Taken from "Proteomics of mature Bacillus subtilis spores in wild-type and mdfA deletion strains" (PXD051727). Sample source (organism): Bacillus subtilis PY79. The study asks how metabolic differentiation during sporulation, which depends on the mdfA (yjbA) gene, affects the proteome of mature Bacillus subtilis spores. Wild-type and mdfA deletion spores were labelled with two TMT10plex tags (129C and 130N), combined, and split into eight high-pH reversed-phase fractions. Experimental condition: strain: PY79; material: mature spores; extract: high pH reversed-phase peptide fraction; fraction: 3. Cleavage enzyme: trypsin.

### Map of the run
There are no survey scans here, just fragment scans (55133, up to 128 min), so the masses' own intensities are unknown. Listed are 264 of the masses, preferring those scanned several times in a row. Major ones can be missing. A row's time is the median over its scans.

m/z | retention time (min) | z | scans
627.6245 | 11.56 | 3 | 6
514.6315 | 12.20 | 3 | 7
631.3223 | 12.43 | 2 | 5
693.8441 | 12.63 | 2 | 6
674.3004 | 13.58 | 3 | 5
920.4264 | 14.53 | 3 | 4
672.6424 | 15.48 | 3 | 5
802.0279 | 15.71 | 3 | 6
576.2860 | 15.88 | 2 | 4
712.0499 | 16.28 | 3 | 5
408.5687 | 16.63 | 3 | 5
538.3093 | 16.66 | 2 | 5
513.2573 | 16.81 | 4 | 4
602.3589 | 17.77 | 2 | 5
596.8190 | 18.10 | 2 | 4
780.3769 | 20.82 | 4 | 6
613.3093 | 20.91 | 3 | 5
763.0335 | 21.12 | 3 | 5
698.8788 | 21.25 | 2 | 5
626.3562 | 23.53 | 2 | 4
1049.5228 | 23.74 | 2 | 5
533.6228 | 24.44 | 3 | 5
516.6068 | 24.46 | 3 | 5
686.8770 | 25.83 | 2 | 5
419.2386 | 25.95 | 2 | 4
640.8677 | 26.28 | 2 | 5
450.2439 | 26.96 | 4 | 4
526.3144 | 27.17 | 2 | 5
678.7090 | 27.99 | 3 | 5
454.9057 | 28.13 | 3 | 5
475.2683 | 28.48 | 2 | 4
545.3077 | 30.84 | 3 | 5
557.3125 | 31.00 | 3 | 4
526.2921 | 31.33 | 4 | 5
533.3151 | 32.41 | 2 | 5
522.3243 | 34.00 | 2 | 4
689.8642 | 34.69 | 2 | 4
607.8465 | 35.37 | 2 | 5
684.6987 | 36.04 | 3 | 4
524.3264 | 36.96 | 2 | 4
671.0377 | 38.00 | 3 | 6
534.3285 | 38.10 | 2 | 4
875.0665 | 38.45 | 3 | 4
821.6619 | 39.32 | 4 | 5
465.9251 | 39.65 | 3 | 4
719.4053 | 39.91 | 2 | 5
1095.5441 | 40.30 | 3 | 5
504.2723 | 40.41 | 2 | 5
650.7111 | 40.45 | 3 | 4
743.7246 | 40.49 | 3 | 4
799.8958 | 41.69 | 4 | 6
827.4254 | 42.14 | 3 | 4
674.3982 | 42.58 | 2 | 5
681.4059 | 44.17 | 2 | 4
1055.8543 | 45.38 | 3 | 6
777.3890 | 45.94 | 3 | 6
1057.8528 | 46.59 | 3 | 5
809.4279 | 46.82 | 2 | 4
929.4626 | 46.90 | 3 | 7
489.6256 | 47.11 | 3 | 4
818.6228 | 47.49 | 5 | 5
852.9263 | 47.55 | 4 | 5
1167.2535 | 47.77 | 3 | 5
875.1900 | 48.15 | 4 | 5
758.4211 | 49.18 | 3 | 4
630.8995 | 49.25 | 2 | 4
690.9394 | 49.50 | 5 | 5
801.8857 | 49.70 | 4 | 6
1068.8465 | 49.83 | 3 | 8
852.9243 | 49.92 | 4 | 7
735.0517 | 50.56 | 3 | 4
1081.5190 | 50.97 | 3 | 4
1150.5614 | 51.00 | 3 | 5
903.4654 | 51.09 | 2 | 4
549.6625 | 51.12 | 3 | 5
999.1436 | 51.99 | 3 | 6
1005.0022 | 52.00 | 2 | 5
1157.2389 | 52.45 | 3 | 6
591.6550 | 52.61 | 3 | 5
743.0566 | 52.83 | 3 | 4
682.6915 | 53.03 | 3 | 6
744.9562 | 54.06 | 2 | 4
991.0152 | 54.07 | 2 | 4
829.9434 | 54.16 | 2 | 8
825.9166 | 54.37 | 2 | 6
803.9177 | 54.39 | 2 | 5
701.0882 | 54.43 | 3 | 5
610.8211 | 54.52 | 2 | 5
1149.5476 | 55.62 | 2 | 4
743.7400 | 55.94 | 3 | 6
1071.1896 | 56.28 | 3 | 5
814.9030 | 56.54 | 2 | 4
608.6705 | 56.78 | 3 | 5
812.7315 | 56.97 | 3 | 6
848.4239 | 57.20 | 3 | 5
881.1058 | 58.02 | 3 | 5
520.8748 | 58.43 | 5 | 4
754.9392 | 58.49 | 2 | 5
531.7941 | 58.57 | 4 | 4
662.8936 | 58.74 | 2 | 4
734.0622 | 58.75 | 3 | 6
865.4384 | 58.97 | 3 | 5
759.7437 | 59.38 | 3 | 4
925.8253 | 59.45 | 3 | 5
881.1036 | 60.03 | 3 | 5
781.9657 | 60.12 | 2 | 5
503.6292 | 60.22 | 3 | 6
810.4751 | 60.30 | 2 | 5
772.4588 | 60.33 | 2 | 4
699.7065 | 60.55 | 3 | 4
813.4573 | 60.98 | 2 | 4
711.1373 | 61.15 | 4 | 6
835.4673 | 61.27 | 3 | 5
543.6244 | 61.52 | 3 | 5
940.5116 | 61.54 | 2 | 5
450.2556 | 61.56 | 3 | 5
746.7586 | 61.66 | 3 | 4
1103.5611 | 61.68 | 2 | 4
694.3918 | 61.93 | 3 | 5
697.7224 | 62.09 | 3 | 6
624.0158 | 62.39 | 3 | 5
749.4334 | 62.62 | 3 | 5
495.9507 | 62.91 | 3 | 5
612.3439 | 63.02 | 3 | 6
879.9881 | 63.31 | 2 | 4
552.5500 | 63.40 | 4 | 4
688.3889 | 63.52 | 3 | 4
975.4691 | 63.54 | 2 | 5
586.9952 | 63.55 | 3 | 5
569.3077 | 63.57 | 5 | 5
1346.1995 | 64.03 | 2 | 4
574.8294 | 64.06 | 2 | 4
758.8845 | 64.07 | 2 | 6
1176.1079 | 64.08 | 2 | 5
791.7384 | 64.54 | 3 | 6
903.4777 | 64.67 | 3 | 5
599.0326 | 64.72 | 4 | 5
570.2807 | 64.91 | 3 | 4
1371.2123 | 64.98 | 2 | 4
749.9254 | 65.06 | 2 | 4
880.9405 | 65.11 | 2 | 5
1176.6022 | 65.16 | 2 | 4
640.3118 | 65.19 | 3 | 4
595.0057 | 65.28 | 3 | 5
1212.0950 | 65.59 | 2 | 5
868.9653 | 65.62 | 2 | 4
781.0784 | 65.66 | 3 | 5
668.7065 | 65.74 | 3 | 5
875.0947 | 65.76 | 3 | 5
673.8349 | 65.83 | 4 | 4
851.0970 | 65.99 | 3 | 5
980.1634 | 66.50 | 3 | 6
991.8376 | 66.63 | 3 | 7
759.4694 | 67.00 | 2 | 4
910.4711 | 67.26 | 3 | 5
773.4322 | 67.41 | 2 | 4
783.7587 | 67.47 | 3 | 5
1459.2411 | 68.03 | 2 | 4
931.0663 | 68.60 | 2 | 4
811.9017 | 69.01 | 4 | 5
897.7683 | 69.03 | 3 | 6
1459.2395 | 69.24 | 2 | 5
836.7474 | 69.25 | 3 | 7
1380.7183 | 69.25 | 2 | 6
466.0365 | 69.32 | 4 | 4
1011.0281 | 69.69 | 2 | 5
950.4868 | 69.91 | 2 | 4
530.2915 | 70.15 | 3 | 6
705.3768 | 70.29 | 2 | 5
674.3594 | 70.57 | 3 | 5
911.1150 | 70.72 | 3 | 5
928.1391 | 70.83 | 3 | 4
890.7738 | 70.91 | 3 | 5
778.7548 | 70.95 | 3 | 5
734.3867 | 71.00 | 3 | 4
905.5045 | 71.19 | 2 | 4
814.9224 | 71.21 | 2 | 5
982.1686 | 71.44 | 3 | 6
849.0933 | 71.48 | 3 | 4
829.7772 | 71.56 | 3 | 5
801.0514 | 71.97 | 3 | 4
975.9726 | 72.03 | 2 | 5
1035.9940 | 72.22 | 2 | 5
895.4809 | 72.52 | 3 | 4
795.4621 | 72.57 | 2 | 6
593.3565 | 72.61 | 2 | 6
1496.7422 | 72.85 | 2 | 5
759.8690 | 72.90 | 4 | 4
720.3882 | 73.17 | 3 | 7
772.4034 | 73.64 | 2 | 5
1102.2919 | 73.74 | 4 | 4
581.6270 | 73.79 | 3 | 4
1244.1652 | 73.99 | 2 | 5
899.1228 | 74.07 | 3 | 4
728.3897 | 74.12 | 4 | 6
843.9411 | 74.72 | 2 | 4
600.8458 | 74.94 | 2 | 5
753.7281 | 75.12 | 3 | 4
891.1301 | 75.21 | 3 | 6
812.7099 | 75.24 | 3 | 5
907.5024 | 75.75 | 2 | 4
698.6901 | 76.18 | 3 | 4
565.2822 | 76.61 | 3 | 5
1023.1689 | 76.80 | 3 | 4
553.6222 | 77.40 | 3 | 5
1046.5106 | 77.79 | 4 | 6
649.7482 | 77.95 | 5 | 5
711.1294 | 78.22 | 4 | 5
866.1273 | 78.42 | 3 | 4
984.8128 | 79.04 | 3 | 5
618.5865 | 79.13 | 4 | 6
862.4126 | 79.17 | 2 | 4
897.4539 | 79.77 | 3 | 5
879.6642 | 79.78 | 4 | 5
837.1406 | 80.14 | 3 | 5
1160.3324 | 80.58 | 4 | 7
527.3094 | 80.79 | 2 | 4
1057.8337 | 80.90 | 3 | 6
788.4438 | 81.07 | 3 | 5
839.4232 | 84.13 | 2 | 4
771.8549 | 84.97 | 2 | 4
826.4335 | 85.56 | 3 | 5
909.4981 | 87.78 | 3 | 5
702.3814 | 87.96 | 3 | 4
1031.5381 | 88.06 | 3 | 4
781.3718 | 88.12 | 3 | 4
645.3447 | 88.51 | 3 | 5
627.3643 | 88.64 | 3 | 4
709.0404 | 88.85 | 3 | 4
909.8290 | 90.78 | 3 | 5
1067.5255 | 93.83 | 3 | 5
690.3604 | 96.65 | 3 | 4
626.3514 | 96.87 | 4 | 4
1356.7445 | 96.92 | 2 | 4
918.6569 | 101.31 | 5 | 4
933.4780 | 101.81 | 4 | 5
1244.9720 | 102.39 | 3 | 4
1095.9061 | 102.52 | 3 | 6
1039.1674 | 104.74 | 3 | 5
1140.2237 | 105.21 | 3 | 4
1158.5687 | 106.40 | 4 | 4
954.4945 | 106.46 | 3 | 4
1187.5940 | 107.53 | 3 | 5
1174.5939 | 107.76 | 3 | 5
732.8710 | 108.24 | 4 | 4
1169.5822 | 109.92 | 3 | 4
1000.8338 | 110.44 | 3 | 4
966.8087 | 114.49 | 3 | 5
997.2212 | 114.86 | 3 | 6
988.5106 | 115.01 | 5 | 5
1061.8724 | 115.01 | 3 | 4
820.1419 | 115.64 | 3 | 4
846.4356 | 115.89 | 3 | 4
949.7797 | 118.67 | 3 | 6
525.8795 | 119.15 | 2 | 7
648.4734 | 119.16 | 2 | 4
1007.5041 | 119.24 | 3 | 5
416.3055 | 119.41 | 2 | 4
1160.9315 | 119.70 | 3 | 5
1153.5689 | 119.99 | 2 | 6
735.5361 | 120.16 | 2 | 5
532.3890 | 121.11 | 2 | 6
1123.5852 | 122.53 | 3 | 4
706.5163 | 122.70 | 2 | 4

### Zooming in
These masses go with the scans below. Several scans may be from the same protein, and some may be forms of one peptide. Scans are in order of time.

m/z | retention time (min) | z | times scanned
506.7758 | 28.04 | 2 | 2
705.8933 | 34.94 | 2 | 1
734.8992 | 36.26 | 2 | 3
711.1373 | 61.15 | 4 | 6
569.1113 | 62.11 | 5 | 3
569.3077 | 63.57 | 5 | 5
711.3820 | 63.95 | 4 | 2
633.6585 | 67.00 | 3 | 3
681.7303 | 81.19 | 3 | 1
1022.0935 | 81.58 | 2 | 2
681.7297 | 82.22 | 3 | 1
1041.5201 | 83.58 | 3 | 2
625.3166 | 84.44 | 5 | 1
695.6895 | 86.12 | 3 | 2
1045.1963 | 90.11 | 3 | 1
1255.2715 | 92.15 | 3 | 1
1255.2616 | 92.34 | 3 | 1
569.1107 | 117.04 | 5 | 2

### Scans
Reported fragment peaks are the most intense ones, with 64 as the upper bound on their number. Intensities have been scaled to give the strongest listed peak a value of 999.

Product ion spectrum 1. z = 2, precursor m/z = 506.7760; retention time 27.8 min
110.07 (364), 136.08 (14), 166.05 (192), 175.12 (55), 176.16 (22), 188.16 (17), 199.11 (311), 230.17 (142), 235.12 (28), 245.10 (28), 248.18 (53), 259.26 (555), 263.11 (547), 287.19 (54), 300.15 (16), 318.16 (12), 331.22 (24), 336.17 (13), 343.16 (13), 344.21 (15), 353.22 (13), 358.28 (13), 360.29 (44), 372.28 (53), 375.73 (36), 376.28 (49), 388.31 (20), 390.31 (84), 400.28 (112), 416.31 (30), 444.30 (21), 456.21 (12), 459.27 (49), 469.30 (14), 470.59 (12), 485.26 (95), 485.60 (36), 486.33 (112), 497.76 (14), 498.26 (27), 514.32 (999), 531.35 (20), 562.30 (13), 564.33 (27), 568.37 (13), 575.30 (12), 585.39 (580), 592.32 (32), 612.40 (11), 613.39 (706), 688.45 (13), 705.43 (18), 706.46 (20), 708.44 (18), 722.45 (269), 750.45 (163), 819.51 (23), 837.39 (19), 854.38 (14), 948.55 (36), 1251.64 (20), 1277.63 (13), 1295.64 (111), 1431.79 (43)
Assignment: (tmt)-GLNVHPM(ox)
Estimated confidence: almost certain
Protein: UPF0173 metal-dependent hydrolase YtkL (ytkL, Q795U4)
Labelled peaks:
  166.05 y1
  263.11 y2
  287.19 b1
  400.28 b2
  514.32 b3
  613.39 b4
  750.45 b5
  375.73 b5 2+
  199.11 y2-CH4SO
  245.10 y2-H2O
  336.17 y3-CH4SO
  372.28 a2
  486.33 a3
  585.39 a4
  722.45 a5
  498.26 precursor-NH3 2+
  235.12 HP internal
  110.07 H immonium
  230.17 tag ion

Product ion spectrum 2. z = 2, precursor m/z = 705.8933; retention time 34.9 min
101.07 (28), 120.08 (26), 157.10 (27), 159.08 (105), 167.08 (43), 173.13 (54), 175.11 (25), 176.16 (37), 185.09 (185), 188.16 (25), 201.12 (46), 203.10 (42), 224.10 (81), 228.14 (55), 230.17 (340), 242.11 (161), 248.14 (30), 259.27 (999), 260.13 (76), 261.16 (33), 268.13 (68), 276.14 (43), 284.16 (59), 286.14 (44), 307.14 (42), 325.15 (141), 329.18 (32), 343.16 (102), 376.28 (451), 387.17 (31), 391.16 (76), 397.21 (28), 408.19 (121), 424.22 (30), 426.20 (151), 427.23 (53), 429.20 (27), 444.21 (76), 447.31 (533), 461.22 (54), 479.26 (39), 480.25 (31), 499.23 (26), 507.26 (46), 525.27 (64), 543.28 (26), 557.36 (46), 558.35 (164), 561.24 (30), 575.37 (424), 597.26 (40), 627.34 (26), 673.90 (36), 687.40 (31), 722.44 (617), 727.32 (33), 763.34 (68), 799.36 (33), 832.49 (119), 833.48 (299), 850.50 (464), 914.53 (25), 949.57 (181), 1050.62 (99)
Assignment: TGTTTVQFQAK(tmt)
Estimated confidence: almost certain
Protein: D-aminopeptidase (dppA, P26902)
Labelled peaks:
  376.28 y1
  447.31 y2
  575.37 y3
  722.44 y4
  850.50 y5
  949.57 y6
  1050.62 y7
  159.08 b2
  260.13 b3
  557.36 y3-H2O
  558.35 y3-NH3
  833.48 y5-NH3
  242.11 b3-H2O
  343.16 b4-H2O
  444.21 b5-H2O
  543.28 b6-H2O
  173.13 TV-CO internal
  175.11 TT-CO internal
  185.09 TT-H2O internal
  201.12 TV internal
  203.10 TT internal
  228.14 VQ internal
  248.14 QF-CO internal
  276.14 QF internal
  329.18 TVQ internal
  101.07 Q immonium
  120.08 F immonium
  230.17 tag ion

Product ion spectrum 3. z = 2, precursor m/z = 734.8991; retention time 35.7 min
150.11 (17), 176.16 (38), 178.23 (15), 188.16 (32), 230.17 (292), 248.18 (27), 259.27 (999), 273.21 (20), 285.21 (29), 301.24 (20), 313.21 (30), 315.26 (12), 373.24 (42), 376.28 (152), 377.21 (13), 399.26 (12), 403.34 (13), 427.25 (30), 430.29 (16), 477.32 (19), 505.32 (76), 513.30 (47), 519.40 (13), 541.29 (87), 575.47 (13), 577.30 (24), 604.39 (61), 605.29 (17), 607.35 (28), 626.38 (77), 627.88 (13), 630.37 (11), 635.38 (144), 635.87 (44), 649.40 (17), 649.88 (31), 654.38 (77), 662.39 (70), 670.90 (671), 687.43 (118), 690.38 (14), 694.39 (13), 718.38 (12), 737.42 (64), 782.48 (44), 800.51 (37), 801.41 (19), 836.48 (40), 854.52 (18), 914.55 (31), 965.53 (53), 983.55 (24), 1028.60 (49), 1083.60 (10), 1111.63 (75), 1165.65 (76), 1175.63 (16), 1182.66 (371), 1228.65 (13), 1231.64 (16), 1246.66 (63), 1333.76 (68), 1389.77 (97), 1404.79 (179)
Assignment: (tmt)-M(ox)NNLM(ox)VEK(tmt)
Estimated confidence: highly likely
Protein: D-aminopeptidase (dppA, P26902)
Labelled peaks:
  376.28 y1
  505.32 y2
  604.39 y3
  377.21 b1
  605.29 b3
  718.38 b4
  687.43 y4-CH4SO
  800.51 y5-CH4SO
  914.55 y6-CH4SO
  1028.60 y7-CH4SO
  427.25 b2-CH4SO
  541.29 b3-CH4SO
  654.38 b4-CH4SO
  801.41 b5-CH4SO
  577.30 a3
  690.38 a4
  230.17 tag ion

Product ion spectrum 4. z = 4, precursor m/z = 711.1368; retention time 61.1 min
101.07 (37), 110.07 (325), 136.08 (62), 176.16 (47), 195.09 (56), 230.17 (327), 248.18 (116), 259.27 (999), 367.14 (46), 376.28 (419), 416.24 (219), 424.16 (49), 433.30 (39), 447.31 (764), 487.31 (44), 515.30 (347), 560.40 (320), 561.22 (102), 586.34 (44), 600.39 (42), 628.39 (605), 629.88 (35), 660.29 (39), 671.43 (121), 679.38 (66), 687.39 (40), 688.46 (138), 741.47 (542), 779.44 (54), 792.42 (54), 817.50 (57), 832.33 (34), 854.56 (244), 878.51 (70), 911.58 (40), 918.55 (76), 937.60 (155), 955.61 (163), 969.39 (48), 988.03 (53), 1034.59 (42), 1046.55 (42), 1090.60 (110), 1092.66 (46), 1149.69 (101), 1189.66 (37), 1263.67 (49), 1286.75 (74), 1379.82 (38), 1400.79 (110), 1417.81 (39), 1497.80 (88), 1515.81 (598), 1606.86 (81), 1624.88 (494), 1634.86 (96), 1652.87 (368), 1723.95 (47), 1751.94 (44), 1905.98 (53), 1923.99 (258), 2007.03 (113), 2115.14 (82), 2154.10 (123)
Assignment: (tmt)-ADVILLTHGHNDHVGDTEQIAK(tmt)
Estimated confidence: almost certain
Protein: UPF0173 metal-dependent hydrolase YtkL (ytkL, Q795U4)
Labelled peaks:
  376.28 y1
  447.31 y2
  560.40 y3
  688.46 y4
  817.50 y5
  918.55 y6
  1090.60 y8
  1189.66 y9
  416.24 b2
  515.30 b3
  628.39 b4
  741.47 b5
  854.56 b6
  955.61 b7
  1092.66 b8
  1149.69 b9
  1286.75 b10
  1400.79 b11
  1515.81 b12
  1652.87 b13
  1751.94 b14
  1923.99 b16
  2154.10 b18
  671.43 y4-NH3
  937.60 b7-H2O
  1497.80 b12-H2O
  1634.86 b13-H2O
  1905.98 b16-H2O
  2007.03 b17-H2O
  487.31 a3
  600.39 a4
  1624.88 a13
  1723.95 a14
  195.09 HG internal
  367.14 HND internal
  424.16 GHND internal
  101.07 Q immonium
  110.07 H immonium
  230.17 tag ion

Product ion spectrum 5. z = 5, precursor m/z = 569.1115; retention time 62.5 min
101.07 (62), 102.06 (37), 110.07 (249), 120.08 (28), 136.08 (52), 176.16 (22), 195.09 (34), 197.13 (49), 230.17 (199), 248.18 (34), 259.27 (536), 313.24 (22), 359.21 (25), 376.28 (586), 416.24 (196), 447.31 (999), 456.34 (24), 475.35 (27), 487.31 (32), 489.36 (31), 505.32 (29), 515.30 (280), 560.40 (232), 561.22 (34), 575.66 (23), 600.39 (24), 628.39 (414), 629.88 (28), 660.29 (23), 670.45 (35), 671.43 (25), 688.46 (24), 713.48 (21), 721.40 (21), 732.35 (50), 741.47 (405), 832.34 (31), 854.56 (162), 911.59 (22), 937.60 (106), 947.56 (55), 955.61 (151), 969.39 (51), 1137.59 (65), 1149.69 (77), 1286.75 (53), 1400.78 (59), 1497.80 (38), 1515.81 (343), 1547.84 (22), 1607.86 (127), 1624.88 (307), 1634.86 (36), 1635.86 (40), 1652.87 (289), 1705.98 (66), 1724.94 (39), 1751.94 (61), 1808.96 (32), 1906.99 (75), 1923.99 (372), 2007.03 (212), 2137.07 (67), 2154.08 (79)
Same neutral mass as scan 4, at another charge. Shared peaks include that scan's b13, b14, b16, b18, y1, y2, y3 and y4.
Assignment: (tmt)-ADVILLTHGHNDHVGDTEQIAK(tmt)
Estimated confidence: almost certain
Protein: UPF0173 metal-dependent hydrolase YtkL (ytkL, Q795U4)
Labelled peaks:
  376.28 y1
  447.31 y2
  560.40 y3
  688.46 y4
  416.24 b2
  515.30 b3
  628.39 b4
  741.47 b5
  854.56 b6
  955.61 b7
  1149.69 b9
  1286.75 b10
  1400.78 b11
  1515.81 b12
  1652.87 b13
  1751.94 b14
  1808.96 b15
  1923.99 b16
  2154.08 b18
  670.45 y4-H2O
  671.43 y4-NH3
  937.60 b7-H2O
  1497.80 b12-H2O
  1634.86 b13-H2O
  1635.86 b13-NH3
  2007.03 b17-H2O
  2137.07 b18-NH3
  487.31 a3
  600.39 a4
  713.48 a5
  1624.88 a13
  195.09 HG internal
  101.07 Q immonium
  102.06 E immonium
  110.07 H immonium
  230.17 tag ion

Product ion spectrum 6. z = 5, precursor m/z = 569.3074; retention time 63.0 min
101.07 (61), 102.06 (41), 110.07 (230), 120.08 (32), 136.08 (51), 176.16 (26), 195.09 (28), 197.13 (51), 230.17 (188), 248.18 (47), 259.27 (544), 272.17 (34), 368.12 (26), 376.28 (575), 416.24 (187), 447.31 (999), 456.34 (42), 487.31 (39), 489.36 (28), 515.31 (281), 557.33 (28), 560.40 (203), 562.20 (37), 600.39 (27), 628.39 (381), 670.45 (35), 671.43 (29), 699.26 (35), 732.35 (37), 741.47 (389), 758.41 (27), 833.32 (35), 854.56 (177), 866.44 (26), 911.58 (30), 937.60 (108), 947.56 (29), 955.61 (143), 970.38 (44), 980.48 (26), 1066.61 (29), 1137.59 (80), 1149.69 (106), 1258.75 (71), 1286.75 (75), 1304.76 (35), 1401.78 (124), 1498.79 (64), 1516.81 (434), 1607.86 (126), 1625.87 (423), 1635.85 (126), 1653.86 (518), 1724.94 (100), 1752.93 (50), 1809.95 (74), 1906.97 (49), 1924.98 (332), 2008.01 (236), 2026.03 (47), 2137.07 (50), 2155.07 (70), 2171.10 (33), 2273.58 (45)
Relative to scan 5, this peptide measures about 0.98 Da heavier. Shared peaks include scan 5's b5, b6, b7, b9, b10, y1, y2 and y3. Shifted by that mass: that scan's b11 to 1401.78, b12 to 1516.81, b13 to 1653.86, b14 to 1752.93, b15 to 1809.95.
Assignment: (tmt)-ADVILLTHGHN(deam)DHVGDTEQIAK(tmt)
Estimated confidence: almost certain
Protein: UPF0173 metal-dependent hydrolase YtkL (ytkL, Q795U4)
Labelled peaks:
  376.28 y1
  447.31 y2
  560.40 y3
  416.24 b2
  515.31 b3
  628.39 b4
  741.47 b5
  854.56 b6
  955.61 b7
  1149.69 b9
  1286.75 b10
  1401.78 b11
  1516.81 b12
  1653.86 b13
  1752.93 b14
  1809.95 b15
  1924.98 b16
  2026.03 b17
  2155.07 b18
  670.45 y4-H2O
  671.43 y4-NH3
  937.60 b7-H2O
  1498.79 b12-H2O
  1635.85 b13-H2O
  1906.97 b16-H2O
  2008.01 b17-H2O
  2137.07 b18-H2O
  487.31 a3
  600.39 a4
  1258.75 a10
  1625.87 a13
  1724.94 a14
  195.09 HG internal
  368.12 HN(deam)D internal
  101.07 Q immonium
  102.06 E immonium
  110.07 H immonium
  230.17 tag ion

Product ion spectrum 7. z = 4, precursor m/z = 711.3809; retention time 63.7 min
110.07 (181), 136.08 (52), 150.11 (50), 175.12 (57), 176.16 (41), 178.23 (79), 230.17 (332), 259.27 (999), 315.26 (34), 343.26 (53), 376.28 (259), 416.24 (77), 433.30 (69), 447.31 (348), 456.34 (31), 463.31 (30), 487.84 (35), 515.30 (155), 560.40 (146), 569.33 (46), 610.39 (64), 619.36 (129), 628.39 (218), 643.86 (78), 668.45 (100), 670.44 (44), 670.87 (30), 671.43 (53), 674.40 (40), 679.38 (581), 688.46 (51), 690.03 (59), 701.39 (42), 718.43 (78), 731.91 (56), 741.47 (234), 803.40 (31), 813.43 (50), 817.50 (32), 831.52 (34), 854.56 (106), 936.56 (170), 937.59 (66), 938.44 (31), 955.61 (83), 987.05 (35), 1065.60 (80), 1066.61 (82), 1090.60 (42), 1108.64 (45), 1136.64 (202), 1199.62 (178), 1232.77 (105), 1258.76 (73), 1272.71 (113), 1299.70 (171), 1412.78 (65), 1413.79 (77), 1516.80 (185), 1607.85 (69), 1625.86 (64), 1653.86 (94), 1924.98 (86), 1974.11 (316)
Same neutral mass as scan 6, in a different charge state. Shared peaks include scan 6's b6, b7, b12, b13, b16, y1, y2 and y3.
Assignment: (tmt)-ADVILLTHGHN(deam)DHVGDTEQIAK(tmt)
Estimated confidence: almost certain
Protein: UPF0173 metal-dependent hydrolase YtkL (ytkL, Q795U4)
Labelled peaks:
  376.28 y1
  447.31 y2
  560.40 y3
  688.46 y4
  817.50 y5
  1090.60 y8
  416.24 b2
  515.30 b3
  628.39 b4
  741.47 b5
  854.56 b6
  955.61 b7
  701.39 b11 2+
  1516.80 b12
  1653.86 b13
  1924.98 b16
  671.43 y4-NH3
  937.59 b7-H2O
  1625.86 a13
  110.07 H immonium
  230.17 tag ion

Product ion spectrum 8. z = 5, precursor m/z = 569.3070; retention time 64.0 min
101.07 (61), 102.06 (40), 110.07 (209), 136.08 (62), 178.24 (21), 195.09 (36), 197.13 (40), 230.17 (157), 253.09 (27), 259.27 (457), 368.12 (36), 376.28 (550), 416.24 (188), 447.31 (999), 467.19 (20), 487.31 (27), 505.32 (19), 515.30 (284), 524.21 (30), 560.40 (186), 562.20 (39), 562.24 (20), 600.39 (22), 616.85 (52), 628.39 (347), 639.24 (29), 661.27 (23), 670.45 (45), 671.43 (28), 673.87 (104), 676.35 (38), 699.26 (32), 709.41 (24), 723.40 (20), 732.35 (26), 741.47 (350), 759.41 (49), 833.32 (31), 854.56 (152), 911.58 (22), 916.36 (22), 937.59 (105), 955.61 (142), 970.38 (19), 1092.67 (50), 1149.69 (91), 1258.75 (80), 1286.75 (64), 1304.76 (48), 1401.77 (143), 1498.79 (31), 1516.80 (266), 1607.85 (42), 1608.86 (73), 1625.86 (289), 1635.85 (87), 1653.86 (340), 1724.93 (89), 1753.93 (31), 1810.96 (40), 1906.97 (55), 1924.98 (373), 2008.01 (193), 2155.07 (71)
The same precursor as scan 6. Recurring here: scan 6's b11, b12, b13, b16, b18, y1, y2 and y3.
Assignment: (tmt)-ADVILLTHGHN(deam)DHVGDTEQIAK(tmt)
Estimated confidence: almost certain
Protein: UPF0173 metal-dependent hydrolase YtkL (ytkL, Q795U4)
Labelled peaks:
  376.28 y1
  447.31 y2
  560.40 y3
  416.24 b2
  515.30 b3
  628.39 b4
  741.47 b5
  854.56 b6
  955.61 b7
  1092.67 b8
  1149.69 b9
  1286.75 b10
  1401.77 b11
  1516.80 b12
  1653.86 b13
  1924.98 b16
  2155.07 b18
  670.45 y4-H2O
  671.43 y4-NH3
  937.59 b7-H2O
  1498.79 b12-H2O
  1635.85 b13-H2O
  1906.97 b16-H2O
  2008.01 b17-H2O
  487.31 a3
  600.39 a4
  1258.75 a10
  1625.86 a13
  195.09 HG internal
  253.09 HN(deam) internal
  368.12 HN(deam)D internal
  467.19 N(deam)DHV internal
  101.07 Q immonium
  102.06 E immonium
  110.07 H immonium
  230.17 tag ion

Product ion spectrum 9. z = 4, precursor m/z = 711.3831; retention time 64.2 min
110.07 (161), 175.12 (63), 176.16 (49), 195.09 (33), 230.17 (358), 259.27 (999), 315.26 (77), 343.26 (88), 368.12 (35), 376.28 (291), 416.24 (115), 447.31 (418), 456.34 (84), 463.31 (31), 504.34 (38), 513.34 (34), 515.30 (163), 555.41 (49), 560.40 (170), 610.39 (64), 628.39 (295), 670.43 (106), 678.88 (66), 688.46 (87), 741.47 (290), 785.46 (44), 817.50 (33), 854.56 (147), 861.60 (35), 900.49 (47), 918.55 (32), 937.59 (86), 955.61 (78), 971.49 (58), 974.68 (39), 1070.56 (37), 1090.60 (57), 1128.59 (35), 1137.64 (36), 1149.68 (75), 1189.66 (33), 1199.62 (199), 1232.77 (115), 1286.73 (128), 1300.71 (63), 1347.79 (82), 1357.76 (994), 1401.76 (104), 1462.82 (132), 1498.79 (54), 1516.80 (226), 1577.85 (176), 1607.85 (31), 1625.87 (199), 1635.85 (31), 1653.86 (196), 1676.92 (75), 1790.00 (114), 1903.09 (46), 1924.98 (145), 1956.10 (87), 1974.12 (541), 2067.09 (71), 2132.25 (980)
The same neutral mass as scan 6, in a different charge state. Recurring here: scan 6's b9, b11, b12, b13, b16, y1, y2 and y3.
Assignment: (tmt)-ADVILLTHGHN(deam)DHVGDTEQIAK(tmt)
Estimated confidence: almost certain
Protein: UPF0173 metal-dependent hydrolase YtkL (ytkL, Q795U4)
Labelled peaks:
  376.28 y1
  447.31 y2
  560.40 y3
  688.46 y4
  817.50 y5
  918.55 y6
  1090.60 y8
  1189.66 y9
  416.24 b2
  515.30 b3
  628.39 b4
  741.47 b5
  854.56 b6
  955.61 b7
  1149.68 b9
  1401.76 b11
  1516.80 b12
  1653.86 b13
  1924.98 b16
  937.59 b7-H2O
  1498.79 b12-H2O
  1635.85 b13-H2O
  1625.87 a13
  368.12 HN(deam)D internal
  110.07 H immonium
  230.17 tag ion

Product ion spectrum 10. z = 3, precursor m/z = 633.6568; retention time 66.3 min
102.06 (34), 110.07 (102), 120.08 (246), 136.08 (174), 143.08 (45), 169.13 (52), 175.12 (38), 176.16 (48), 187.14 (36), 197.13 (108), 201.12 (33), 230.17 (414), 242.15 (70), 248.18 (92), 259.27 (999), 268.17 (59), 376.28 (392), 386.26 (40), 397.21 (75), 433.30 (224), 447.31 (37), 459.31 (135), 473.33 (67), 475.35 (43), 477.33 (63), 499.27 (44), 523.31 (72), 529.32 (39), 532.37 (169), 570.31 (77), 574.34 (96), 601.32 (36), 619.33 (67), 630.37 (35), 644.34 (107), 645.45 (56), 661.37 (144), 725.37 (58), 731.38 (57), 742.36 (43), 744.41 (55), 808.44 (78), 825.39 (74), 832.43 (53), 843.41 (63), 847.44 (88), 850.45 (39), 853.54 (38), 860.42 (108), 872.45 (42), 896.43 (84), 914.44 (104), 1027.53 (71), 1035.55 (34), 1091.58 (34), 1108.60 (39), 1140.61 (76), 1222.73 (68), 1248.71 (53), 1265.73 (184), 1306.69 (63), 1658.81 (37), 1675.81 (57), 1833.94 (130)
Assignment: TIFHAGDTALFSDM(ox)K(tmt)
Estimated confidence: almost certain
Protein: UPF0173 metal-dependent hydrolase YtkL (ytkL, Q795U4)
Labelled peaks:
  376.28 y1
  523.31 y2
  725.37 y4
  872.45 y5
  499.27 b4
  570.31 b5
  742.36 b7
  843.41 b8
  914.44 b9
  1027.53 b10
  459.31 y2-CH4SO
  574.34 y3-CH4SO
  661.37 y4-CH4SO
  808.44 y5-CH4SO
  197.13 b2-H2O
  825.39 b8-H2O
  896.43 b9-H2O
  187.14 a2
  110.07 H immonium
  120.08 F immonium
  230.17 tag ion

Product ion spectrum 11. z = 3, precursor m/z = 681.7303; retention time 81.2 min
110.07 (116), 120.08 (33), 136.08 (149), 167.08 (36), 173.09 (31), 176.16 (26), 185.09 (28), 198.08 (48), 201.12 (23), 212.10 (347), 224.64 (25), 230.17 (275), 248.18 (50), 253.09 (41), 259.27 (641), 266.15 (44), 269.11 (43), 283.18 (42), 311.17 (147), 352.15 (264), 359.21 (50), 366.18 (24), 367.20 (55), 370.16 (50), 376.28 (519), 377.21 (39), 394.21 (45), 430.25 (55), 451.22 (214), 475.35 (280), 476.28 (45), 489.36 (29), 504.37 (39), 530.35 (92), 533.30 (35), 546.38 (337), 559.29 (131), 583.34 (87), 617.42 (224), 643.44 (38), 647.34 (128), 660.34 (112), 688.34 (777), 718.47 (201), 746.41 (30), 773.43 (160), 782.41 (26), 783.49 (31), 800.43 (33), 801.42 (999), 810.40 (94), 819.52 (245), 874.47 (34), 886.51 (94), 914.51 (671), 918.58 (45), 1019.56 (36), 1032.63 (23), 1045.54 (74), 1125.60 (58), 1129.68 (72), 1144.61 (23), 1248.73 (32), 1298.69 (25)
Assignment: (tmt)-EAEELIPNVTTAAVK(tmt)
Estimated confidence: almost certain
Protein: D-aminopeptidase (dppA, P26902)
Labelled peaks:
  376.28 y1
  475.35 y2
  546.38 y3
  617.42 y4
  718.47 y5
  819.52 y6
  918.58 y7
  1032.63 y8
  1129.68 y9
  359.21 b1
  430.25 b2
  559.29 b3
  688.34 b4
  801.42 b5
  914.51 b6
  1125.60 b8
  660.34 a4
  773.43 a5
  886.51 a6
  173.09 TA internal
  201.12 VT internal
  212.10 PN internal
  311.17 PNV internal
  230.17 tag ion

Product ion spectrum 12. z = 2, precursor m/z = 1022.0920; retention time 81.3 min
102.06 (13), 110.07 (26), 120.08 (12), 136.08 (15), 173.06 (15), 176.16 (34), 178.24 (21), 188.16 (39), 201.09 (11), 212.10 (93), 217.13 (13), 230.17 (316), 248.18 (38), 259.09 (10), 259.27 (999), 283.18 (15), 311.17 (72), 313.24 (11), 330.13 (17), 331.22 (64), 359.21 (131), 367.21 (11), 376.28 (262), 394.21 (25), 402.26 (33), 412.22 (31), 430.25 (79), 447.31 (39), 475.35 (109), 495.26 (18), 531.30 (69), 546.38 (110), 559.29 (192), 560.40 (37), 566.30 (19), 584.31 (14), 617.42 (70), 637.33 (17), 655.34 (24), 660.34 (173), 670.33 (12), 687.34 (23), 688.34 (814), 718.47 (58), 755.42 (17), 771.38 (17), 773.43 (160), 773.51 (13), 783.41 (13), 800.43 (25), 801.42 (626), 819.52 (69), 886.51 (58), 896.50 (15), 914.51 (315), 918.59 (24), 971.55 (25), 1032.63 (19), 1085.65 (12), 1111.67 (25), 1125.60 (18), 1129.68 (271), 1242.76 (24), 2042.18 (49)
Same neutral mass as scan 11, at another charge and at about the same time. Recurring here: scan 11's y2, y3, y4, y5, y6, y7, y8 and y9.
Assignment: (tmt)-EAEELIPNVTTAAVK(tmt)
Estimated confidence: almost certain
Protein: D-aminopeptidase (dppA, P26902)
Labelled peaks:
  376.28 y1
  475.35 y2
  546.38 y3
  617.42 y4
  718.47 y5
  819.52 y6
  918.59 y7
  1032.63 y8
  1129.68 y9
  1242.76 y10
  359.21 b1
  430.25 b2
  559.29 b3
  688.34 b4
  801.42 b5
  914.51 b6
  1125.60 b8
  1111.67 y9-H2O
  670.33 b4-H2O
  783.41 b5-H2O
  896.50 b6-H2O
  331.22 a1
  402.26 a2
  531.30 a3
  660.34 a4
  773.43 a5
  886.51 a6
  201.09 AE internal
  212.10 PN internal
  259.09 EE internal
  311.17 PNV internal
  330.13 AEE internal
  412.22 PNVT internal
  584.31 PNVTTA internal
  102.06 E immonium
  230.17 tag ion

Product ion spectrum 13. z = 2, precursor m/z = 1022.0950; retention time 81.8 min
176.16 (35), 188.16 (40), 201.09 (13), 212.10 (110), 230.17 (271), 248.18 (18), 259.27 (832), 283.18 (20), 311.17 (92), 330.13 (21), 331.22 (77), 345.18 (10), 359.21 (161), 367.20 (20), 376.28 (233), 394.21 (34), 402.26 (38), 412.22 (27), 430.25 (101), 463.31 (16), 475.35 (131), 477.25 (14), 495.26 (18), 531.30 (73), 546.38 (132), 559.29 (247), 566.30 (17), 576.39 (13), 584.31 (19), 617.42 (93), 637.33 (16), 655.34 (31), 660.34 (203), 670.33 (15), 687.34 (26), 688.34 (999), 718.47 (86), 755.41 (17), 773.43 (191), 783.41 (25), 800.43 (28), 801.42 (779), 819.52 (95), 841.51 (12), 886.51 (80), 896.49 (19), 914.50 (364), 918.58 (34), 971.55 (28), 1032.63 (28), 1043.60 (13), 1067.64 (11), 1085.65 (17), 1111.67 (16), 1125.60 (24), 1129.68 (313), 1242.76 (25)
The same precursor as scan 12. The peaks in common include scan 12's y3, y4, y5, y6, y7, y8, y9 and y10.
Assignment: (tmt)-EAEELIPNVTTAAVK(tmt)
Estimated confidence: almost certain
Protein: D-aminopeptidase (dppA, P26902)
Labelled peaks:
  376.28 y1
  475.35 y2
  546.38 y3
  617.42 y4
  718.47 y5
  819.52 y6
  918.58 y7
  1032.63 y8
  1129.68 y9
  1242.76 y10
  359.21 b1
  430.25 b2
  559.29 b3
  688.34 b4
  801.42 b5
  914.50 b6
  1125.60 b8
  1111.67 y9-H2O
  670.33 b4-H2O
  783.41 b5-H2O
  896.49 b6-H2O
  331.22 a1
  402.26 a2
  531.30 a3
  660.34 a4
  773.43 a5
  886.51 a6
  201.09 AE internal
  212.10 PN internal
  311.17 PNV internal
  330.13 AEE internal
  345.18 TTAA internal
  412.22 PNVT internal
  584.31 PNVTTA internal
  230.17 tag ion

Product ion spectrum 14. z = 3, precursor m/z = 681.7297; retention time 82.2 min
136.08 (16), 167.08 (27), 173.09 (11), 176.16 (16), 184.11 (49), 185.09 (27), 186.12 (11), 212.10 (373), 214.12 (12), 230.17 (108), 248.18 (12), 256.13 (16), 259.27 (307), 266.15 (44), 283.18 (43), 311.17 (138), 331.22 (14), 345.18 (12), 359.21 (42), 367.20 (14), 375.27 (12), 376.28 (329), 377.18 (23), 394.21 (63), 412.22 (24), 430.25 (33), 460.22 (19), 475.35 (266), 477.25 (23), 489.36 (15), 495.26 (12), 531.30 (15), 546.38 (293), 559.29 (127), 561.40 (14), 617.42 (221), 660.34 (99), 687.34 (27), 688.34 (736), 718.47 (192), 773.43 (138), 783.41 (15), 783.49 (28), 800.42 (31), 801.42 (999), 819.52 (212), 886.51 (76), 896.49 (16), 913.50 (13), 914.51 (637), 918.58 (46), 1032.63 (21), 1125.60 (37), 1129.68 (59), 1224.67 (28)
The same precursor as scan 11. The peaks in common include that scan's y2, y3, y4, y5, y6, y7, y8 and y9.
Assignment: (tmt)-EAEELIPNVTTAAVK(tmt)
Estimated confidence: almost certain
Protein: D-aminopeptidase (dppA, P26902)
Labelled peaks:
  376.28 y1
  475.35 y2
  546.38 y3
  617.42 y4
  718.47 y5
  819.52 y6
  918.58 y7
  1032.63 y8
  1129.68 y9
  359.21 b1
  430.25 b2
  559.29 b3
  688.34 b4
  801.42 b5
  914.51 b6
  1125.60 b8
  1224.67 b9
  783.41 b5-H2O
  896.49 b6-H2O
  331.22 a1
  531.30 a3
  660.34 a4
  773.43 a5
  886.51 a6
  173.09 TA internal
  184.11 PN-CO internal
  186.12 NV-CO internal
  212.10 PN internal
  214.12 NV internal
  311.17 PNV internal
  345.18 TTAA internal
  412.22 PNVT internal
  230.17 tag ion

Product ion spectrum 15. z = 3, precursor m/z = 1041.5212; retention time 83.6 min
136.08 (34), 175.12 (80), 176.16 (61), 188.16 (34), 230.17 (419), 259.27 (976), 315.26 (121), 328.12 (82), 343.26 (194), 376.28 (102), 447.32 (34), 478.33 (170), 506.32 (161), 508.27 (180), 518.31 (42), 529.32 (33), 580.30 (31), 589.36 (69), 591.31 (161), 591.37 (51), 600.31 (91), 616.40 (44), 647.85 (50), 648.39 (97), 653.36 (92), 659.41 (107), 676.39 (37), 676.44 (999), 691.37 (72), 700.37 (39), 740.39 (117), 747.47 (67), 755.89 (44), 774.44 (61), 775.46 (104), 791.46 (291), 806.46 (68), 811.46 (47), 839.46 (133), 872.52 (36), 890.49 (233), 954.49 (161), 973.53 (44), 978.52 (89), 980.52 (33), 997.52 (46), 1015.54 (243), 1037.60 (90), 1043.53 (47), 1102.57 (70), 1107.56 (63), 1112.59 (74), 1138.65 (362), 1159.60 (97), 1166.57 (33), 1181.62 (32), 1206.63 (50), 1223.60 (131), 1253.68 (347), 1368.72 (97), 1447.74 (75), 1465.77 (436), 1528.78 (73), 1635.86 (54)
Assignment: (tmt)-LYM(ox)SVDM(ox)EGISGLPDDTFVDSGK(tmt)R
Estimated confidence: almost certain
Protein: D-aminopeptidase (dppA, P26902)
Labelled peaks:
  175.12 y1
  676.44 y4
  791.46 y5
  1037.60 y7
  1138.65 y8
  1253.68 y9
  1368.72 y10
  1465.77 y11
  1635.86 y13
  343.26 b1
  506.32 b2
  653.36 b3
  740.39 b4
  839.46 b5
  954.49 b6
  659.41 y4-NH3
  774.44 y5-NH3
  872.52 y6-H2O
  1447.74 y11-H2O
  589.36 b3-CH4SO
  676.39 b4-CH4SO
  775.46 b5-CH4SO
  890.49 b6-CH4SO
  1166.57 b8-CH4SO
  1223.60 b9-CH4SO
  315.26 a1
  478.33 a2
  811.46 a5
  328.12 PDD internal
  136.08 Y immonium
  230.17 tag ion

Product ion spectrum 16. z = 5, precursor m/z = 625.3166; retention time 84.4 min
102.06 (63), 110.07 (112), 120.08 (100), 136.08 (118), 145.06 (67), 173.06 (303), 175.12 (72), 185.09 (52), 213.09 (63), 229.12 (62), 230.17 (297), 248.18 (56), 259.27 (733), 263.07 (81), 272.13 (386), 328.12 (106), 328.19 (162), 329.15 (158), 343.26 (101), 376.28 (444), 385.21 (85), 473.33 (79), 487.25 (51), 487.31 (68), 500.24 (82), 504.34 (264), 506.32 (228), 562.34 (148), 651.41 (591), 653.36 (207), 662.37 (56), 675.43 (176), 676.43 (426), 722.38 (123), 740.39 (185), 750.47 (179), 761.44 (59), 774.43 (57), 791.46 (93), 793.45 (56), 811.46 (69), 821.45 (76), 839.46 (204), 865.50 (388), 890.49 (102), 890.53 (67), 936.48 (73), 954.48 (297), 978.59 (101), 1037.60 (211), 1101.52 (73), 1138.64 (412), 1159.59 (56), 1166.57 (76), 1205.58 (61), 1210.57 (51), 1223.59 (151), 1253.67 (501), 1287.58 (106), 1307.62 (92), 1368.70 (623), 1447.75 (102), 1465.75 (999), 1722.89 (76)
Same neutral mass as scan 15, in a different charge state. The peaks in common include scan 15's y1, y4, y5, y7, y8, y9, y10 and y11.
Assignment: (tmt)-LYM(ox)SVDM(ox)EGISGLPDDTFVDSGK(tmt)R
Estimated confidence: almost certain
Protein: D-aminopeptidase (dppA, P26902)
Labelled peaks:
  175.12 y1
  676.43 y4
  791.46 y5
  890.53 y6
  1037.60 y7
  1138.64 y8
  1253.67 y9
  1368.70 y10
  1465.75 y11
  1722.89 y14
  343.26 b1
  506.32 b2
  653.36 b3
  740.39 b4
  839.46 b5
  954.48 b6
  1101.52 b7
  1287.58 b9
  774.43 y5-NH3
  1447.75 y11-H2O
  722.38 b4-H2O
  821.45 b5-H2O
  936.48 b6-H2O
  1166.57 b8-CH4SO
  1223.59 b9-CH4SO
  811.46 a5
  145.06 SG internal
  185.09 PD-CO internal
  213.09 PD internal
  263.07 DM(ox) internal
  328.12 PDD internal
  102.06 E immonium
  120.08 F immonium
  136.08 Y immonium
  230.17 tag ion

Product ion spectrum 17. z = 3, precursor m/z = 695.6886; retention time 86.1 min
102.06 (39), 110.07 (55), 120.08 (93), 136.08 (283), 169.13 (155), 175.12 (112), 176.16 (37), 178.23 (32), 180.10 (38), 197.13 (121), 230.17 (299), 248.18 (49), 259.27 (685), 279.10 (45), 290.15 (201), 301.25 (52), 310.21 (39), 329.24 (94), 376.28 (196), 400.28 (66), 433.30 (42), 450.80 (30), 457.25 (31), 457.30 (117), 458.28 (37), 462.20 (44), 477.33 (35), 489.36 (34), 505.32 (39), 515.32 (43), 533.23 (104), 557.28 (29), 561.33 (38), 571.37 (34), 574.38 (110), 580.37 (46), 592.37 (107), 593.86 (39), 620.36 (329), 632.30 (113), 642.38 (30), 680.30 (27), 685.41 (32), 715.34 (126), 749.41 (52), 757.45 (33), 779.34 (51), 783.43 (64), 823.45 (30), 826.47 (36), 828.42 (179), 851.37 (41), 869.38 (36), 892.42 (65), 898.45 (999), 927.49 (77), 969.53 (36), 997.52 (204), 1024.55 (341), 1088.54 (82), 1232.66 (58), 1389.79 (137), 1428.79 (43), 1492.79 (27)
Assignment: (tmt)-VAGYYDVPVLM(ox)VAGDDR
Estimated confidence: almost certain
Protein: D-aminopeptidase (dppA, P26902)
Labelled peaks:
  175.12 y1
  290.15 y2
  462.20 y4
  533.23 y5
  632.30 y6
  779.34 y7
  892.42 y8
  1088.54 y10
  329.24 b1
  400.28 b2
  457.30 b3
  620.36 b4
  783.43 b5
  898.45 b6
  997.52 b7
  715.34 y7-CH4SO
  828.42 y8-CH4SO
  927.49 y9-CH4SO
  1024.55 y10-CH4SO
  301.25 a1
  592.37 a4
  969.53 a7
  169.13 VP-CO internal
  197.13 VP internal
  279.10 YD internal
  310.21 PVL internal
  457.25 PVLM(ox) internal
  136.08 Y immonium
  230.17 tag ion

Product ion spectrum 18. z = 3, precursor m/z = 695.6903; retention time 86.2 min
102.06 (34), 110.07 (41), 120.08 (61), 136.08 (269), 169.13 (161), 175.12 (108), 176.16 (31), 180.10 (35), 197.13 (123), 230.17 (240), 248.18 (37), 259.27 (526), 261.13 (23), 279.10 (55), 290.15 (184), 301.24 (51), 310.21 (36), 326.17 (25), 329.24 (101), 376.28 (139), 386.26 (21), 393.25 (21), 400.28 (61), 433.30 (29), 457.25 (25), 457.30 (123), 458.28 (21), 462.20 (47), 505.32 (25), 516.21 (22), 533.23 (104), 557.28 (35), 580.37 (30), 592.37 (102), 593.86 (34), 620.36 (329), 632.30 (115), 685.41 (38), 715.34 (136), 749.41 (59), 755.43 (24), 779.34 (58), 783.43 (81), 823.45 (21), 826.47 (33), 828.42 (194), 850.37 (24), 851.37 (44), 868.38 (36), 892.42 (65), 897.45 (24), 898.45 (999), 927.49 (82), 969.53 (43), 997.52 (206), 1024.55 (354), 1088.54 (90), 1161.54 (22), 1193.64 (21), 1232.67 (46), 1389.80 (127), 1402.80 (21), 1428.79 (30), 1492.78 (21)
The same precursor as scan 17 and at about the same time. The peaks in common include that scan's y1, y2, y4, y5, y6, y7, y8 and y10.
Assignment: (tmt)-VAGYYDVPVLM(ox)VAGDDR
Estimated confidence: almost certain
Protein: D-aminopeptidase (dppA, P26902)
Labelled peaks:
  175.12 y1
  290.15 y2
  462.20 y4
  533.23 y5
  632.30 y6
  779.34 y7
  892.42 y8
  1088.54 y10
  329.24 b1
  400.28 b2
  457.30 b3
  620.36 b4
  783.43 b5
  898.45 b6
  997.52 b7
  1193.64 b9
  516.21 y5-NH3
  715.34 y7-CH4SO
  828.42 y8-CH4SO
  927.49 y9-CH4SO
  1024.55 y10-CH4SO
  301.24 a1
  592.37 a4
  755.43 a5
  969.53 a7
  169.13 VP-CO internal
  197.13 VP internal
  261.13 LM(ox) internal
  279.10 YD internal
  310.21 PVL internal
  457.25 PVLM(ox) internal
  136.08 Y immonium
  230.17 tag ion

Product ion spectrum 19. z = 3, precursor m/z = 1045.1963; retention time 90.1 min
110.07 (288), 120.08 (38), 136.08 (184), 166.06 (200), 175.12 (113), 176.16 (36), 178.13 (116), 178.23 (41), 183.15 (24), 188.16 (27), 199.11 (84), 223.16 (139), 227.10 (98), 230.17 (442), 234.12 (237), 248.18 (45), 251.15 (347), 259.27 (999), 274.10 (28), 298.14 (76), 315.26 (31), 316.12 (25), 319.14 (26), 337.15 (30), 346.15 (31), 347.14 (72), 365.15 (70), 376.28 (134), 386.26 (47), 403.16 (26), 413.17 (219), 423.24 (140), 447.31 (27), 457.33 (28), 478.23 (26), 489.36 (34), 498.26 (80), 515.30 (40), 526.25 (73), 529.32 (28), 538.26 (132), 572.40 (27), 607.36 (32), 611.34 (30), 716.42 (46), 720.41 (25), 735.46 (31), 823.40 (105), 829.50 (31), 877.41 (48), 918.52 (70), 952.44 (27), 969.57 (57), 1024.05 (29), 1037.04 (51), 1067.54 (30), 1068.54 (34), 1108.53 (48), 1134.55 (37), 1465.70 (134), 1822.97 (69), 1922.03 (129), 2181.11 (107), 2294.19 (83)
Assignment: LHPEADLISGDVK(tmt)PFSM(ox)VEGLDDTFR
Estimated confidence: highly likely
Protein: D-aminopeptidase (dppA, P26902)
Labelled peaks:
  175.12 y1
  423.24 y3
  538.26 y4
  823.40 y7
  952.44 y8
  526.25 y9 2+
  251.15 b2
  1134.55 y10-CH4SO
  1465.70 y13-CH4SO
  1822.97 y14-CH4SO
  1922.03 y15-CH4SO
  2181.11 y18-CH4SO
  2294.19 y19-CH4SO
  223.16 a2
  298.14 PEA internal
  316.12 EAD internal
  413.17 PEAD internal
  110.07 H immonium
  120.08 F immonium
  230.17 tag ion

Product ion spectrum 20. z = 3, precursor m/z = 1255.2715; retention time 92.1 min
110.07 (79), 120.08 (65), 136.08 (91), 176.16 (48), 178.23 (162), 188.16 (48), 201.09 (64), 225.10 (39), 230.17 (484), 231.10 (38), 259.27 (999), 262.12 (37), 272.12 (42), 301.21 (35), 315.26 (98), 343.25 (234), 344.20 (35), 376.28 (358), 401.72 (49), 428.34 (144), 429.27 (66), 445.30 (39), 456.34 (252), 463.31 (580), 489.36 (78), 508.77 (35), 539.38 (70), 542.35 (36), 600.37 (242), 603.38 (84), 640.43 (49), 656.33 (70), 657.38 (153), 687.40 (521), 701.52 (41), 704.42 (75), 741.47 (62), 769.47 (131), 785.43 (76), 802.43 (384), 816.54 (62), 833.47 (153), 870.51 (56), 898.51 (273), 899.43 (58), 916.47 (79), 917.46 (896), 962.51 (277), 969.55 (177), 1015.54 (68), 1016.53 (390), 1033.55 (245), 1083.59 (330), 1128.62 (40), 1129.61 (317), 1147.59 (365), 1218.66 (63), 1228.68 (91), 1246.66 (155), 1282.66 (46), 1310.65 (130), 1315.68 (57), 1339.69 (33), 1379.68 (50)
Assignment: (tmt)-IM(ox)TEEANYC(cam)IAEAFNSGC(cam)TEVLVNDSHSK(tmt)
Estimated confidence: highly likely
Protein: D-aminopeptidase (dppA, P26902)
Labelled peaks:
  376.28 y1
  463.31 y2
  600.37 y3
  687.40 y4
  344.20 y4 2+
  802.43 y5
  401.72 y5 2+
  916.47 y6
  1015.54 y7
  1128.62 y8
  343.25 b1
  445.30 y2-H2O
  785.43 b5-CH4SO
  315.26 a1
  272.12 AEA internal
  110.07 H immonium
  120.08 F immonium
  136.08 Y immonium
  230.17 tag ion

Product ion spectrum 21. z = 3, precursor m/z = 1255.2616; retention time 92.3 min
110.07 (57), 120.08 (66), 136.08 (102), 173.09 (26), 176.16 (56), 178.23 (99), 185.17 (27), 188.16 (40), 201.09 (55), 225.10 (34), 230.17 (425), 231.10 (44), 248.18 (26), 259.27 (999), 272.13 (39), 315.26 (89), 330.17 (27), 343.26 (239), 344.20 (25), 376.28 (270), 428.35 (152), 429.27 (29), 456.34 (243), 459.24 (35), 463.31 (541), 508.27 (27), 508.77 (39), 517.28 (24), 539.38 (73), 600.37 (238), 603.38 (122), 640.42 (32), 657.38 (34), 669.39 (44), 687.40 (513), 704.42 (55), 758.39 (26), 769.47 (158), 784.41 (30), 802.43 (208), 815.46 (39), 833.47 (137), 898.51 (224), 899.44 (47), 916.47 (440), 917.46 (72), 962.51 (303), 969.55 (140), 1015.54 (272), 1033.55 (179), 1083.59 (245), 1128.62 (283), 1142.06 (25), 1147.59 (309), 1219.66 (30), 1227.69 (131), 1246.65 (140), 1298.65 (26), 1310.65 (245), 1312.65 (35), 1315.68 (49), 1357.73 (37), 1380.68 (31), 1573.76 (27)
Same precursor as scan 20 and at about the same time. The peaks in common include that scan's y2, y3, y4, y4 2+, y5, y6, y7 and y8.
Assignment: (tmt)-IM(ox)TEEANYC(cam)IAEAFNSGC(cam)TEVLVNDSHSK(tmt)
Estimated confidence: highly likely
Protein: D-aminopeptidase (dppA, P26902)
Labelled peaks:
  376.28 y1
  463.31 y2
  600.37 y3
  687.40 y4
  344.20 y4 2+
  802.43 y5
  916.47 y6
  1015.54 y7
  508.27 y7 2+
  1128.62 y8
  1227.69 y9
  343.26 b1
  669.39 y4-H2O
  784.41 y5-H2O
  899.44 y6-NH3
  315.26 a1
  173.09 EA-CO internal
  201.09 EA internal
  225.10 SH internal
  231.10 TE internal
  272.13 AEA internal
  330.17 TEV internal
  110.07 H immonium
  120.08 F immonium
  136.08 Y immonium
  230.17 tag ion

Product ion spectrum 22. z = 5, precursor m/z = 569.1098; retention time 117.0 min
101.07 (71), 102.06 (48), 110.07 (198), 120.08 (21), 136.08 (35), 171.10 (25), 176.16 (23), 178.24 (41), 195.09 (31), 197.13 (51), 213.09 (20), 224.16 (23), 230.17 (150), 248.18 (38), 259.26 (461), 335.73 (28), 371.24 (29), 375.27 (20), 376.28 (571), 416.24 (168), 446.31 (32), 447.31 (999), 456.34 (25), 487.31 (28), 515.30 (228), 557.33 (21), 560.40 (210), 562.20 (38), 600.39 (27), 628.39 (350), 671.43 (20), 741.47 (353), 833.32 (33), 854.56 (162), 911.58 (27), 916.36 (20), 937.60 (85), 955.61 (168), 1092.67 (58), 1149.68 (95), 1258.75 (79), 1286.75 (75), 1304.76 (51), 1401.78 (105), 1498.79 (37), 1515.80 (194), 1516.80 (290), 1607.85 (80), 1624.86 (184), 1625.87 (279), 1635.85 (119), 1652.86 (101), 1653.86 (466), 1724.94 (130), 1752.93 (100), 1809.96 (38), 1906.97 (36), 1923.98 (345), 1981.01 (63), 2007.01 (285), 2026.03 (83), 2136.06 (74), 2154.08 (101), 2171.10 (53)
The same neutral mass as scan 4, in a different charge state, but 56 min later. Shared peaks include that scan's b9, b10, b13, b16, b18, y1, y2 and y3.
Assignment: (tmt)-ADVILLTHGHNDHVGDTEQIAK(tmt)
Estimated confidence: almost certain
Protein: UPF0173 metal-dependent hydrolase YtkL (ytkL, Q795U4)
Labelled peaks:
  376.28 y1
  447.31 y2
  224.16 y2 2+
  560.40 y3
  416.24 b2
  515.30 b3
  628.39 b4
  741.47 b5
  854.56 b6
  955.61 b7
  1092.67 b8
  1149.68 b9
  1286.75 b10
  1652.86 b13
  1923.98 b16
  2154.08 b18
  671.43 y4-NH3
  937.60 b7-H2O
  1498.79 b12-NH3
  1635.85 b13-NH3
  1906.97 b16-NH3
  2007.01 b17-H2O
  2136.06 b18-H2O
  487.31 a3
  600.39 a4
  1258.75 a10
  195.09 HG internal
  101.07 Q immonium
  102.06 E immonium
  110.07 H immonium
  230.17 tag ion

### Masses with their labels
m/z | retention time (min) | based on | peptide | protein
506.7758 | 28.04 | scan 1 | (tmt)-GLNVHPM(ox) | ytkL
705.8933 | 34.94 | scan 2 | TGTTTVQFQAK(tmt) | dppA
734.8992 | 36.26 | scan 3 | (tmt)-M(ox)NNLM(ox)VEK(tmt) | dppA
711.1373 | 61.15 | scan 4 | (tmt)-ADVILLTHGHNDHVGDTEQIAK(tmt) | ytkL
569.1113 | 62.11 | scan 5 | (tmt)-ADVILLTHGHNDHVGDTEQIAK(tmt) | ytkL
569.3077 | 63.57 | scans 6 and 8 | (tmt)-ADVILLTHGHN(deam)DHVGDTEQIAK(tmt) | ytkL
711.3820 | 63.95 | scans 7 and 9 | (tmt)-ADVILLTHGHN(deam)DHVGDTEQIAK(tmt) | ytkL
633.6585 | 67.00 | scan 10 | TIFHAGDTALFSDM(ox)K(tmt) | ytkL
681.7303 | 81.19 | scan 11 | (tmt)-EAEELIPNVTTAAVK(tmt) | dppA
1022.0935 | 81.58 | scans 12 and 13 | (tmt)-EAEELIPNVTTAAVK(tmt) | dppA
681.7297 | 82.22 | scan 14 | (tmt)-EAEELIPNVTTAAVK(tmt) | dppA
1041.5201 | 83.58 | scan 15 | (tmt)-LYM(ox)SVDM(ox)EGISGLPDDTFVDSGK(tmt)R | dppA
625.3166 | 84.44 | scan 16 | (tmt)-LYM(ox)SVDM(ox)EGISGLPDDTFVDSGK(tmt)R | dppA
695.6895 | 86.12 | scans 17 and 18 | (tmt)-VAGYYDVPVLM(ox)VAGDDR | dppA
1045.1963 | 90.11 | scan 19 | LHPEADLISGDVK(tmt)PFSM(ox)VEGLDDTFR | dppA
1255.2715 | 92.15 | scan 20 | (tmt)-IM(ox)TEEANYC(cam)IAEAFNSGC(cam)TEVLVNDSHSK(tmt) | dppA
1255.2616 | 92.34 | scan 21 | (tmt)-IM(ox)TEEANYC(cam)IAEAFNSGC(cam)TEVLVNDSHSK(tmt) | dppA
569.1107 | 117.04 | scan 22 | (tmt)-ADVILLTHGHNDHVGDTEQIAK(tmt) | ytkL

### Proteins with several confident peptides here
- Scans 1, 4, 5, 6, 7, 8, 9, 10 and 22: 3 peptides of UPF0173 metal-dependent hydrolase YtkL (ytkL, Q795U4). These scans cover residues 41-62, 82-88 and 137-151 of its 227 residues.
- Scans 2, 3, 11, 12, 13, 14, 15, 16, 17, 18, 19, 20 and 21: 7 peptides of D-aminopeptidase (dppA, P26902). These scans cover residues 3-26, 34-96, 140-156, 160-174 and 242-252 of its 274 residues.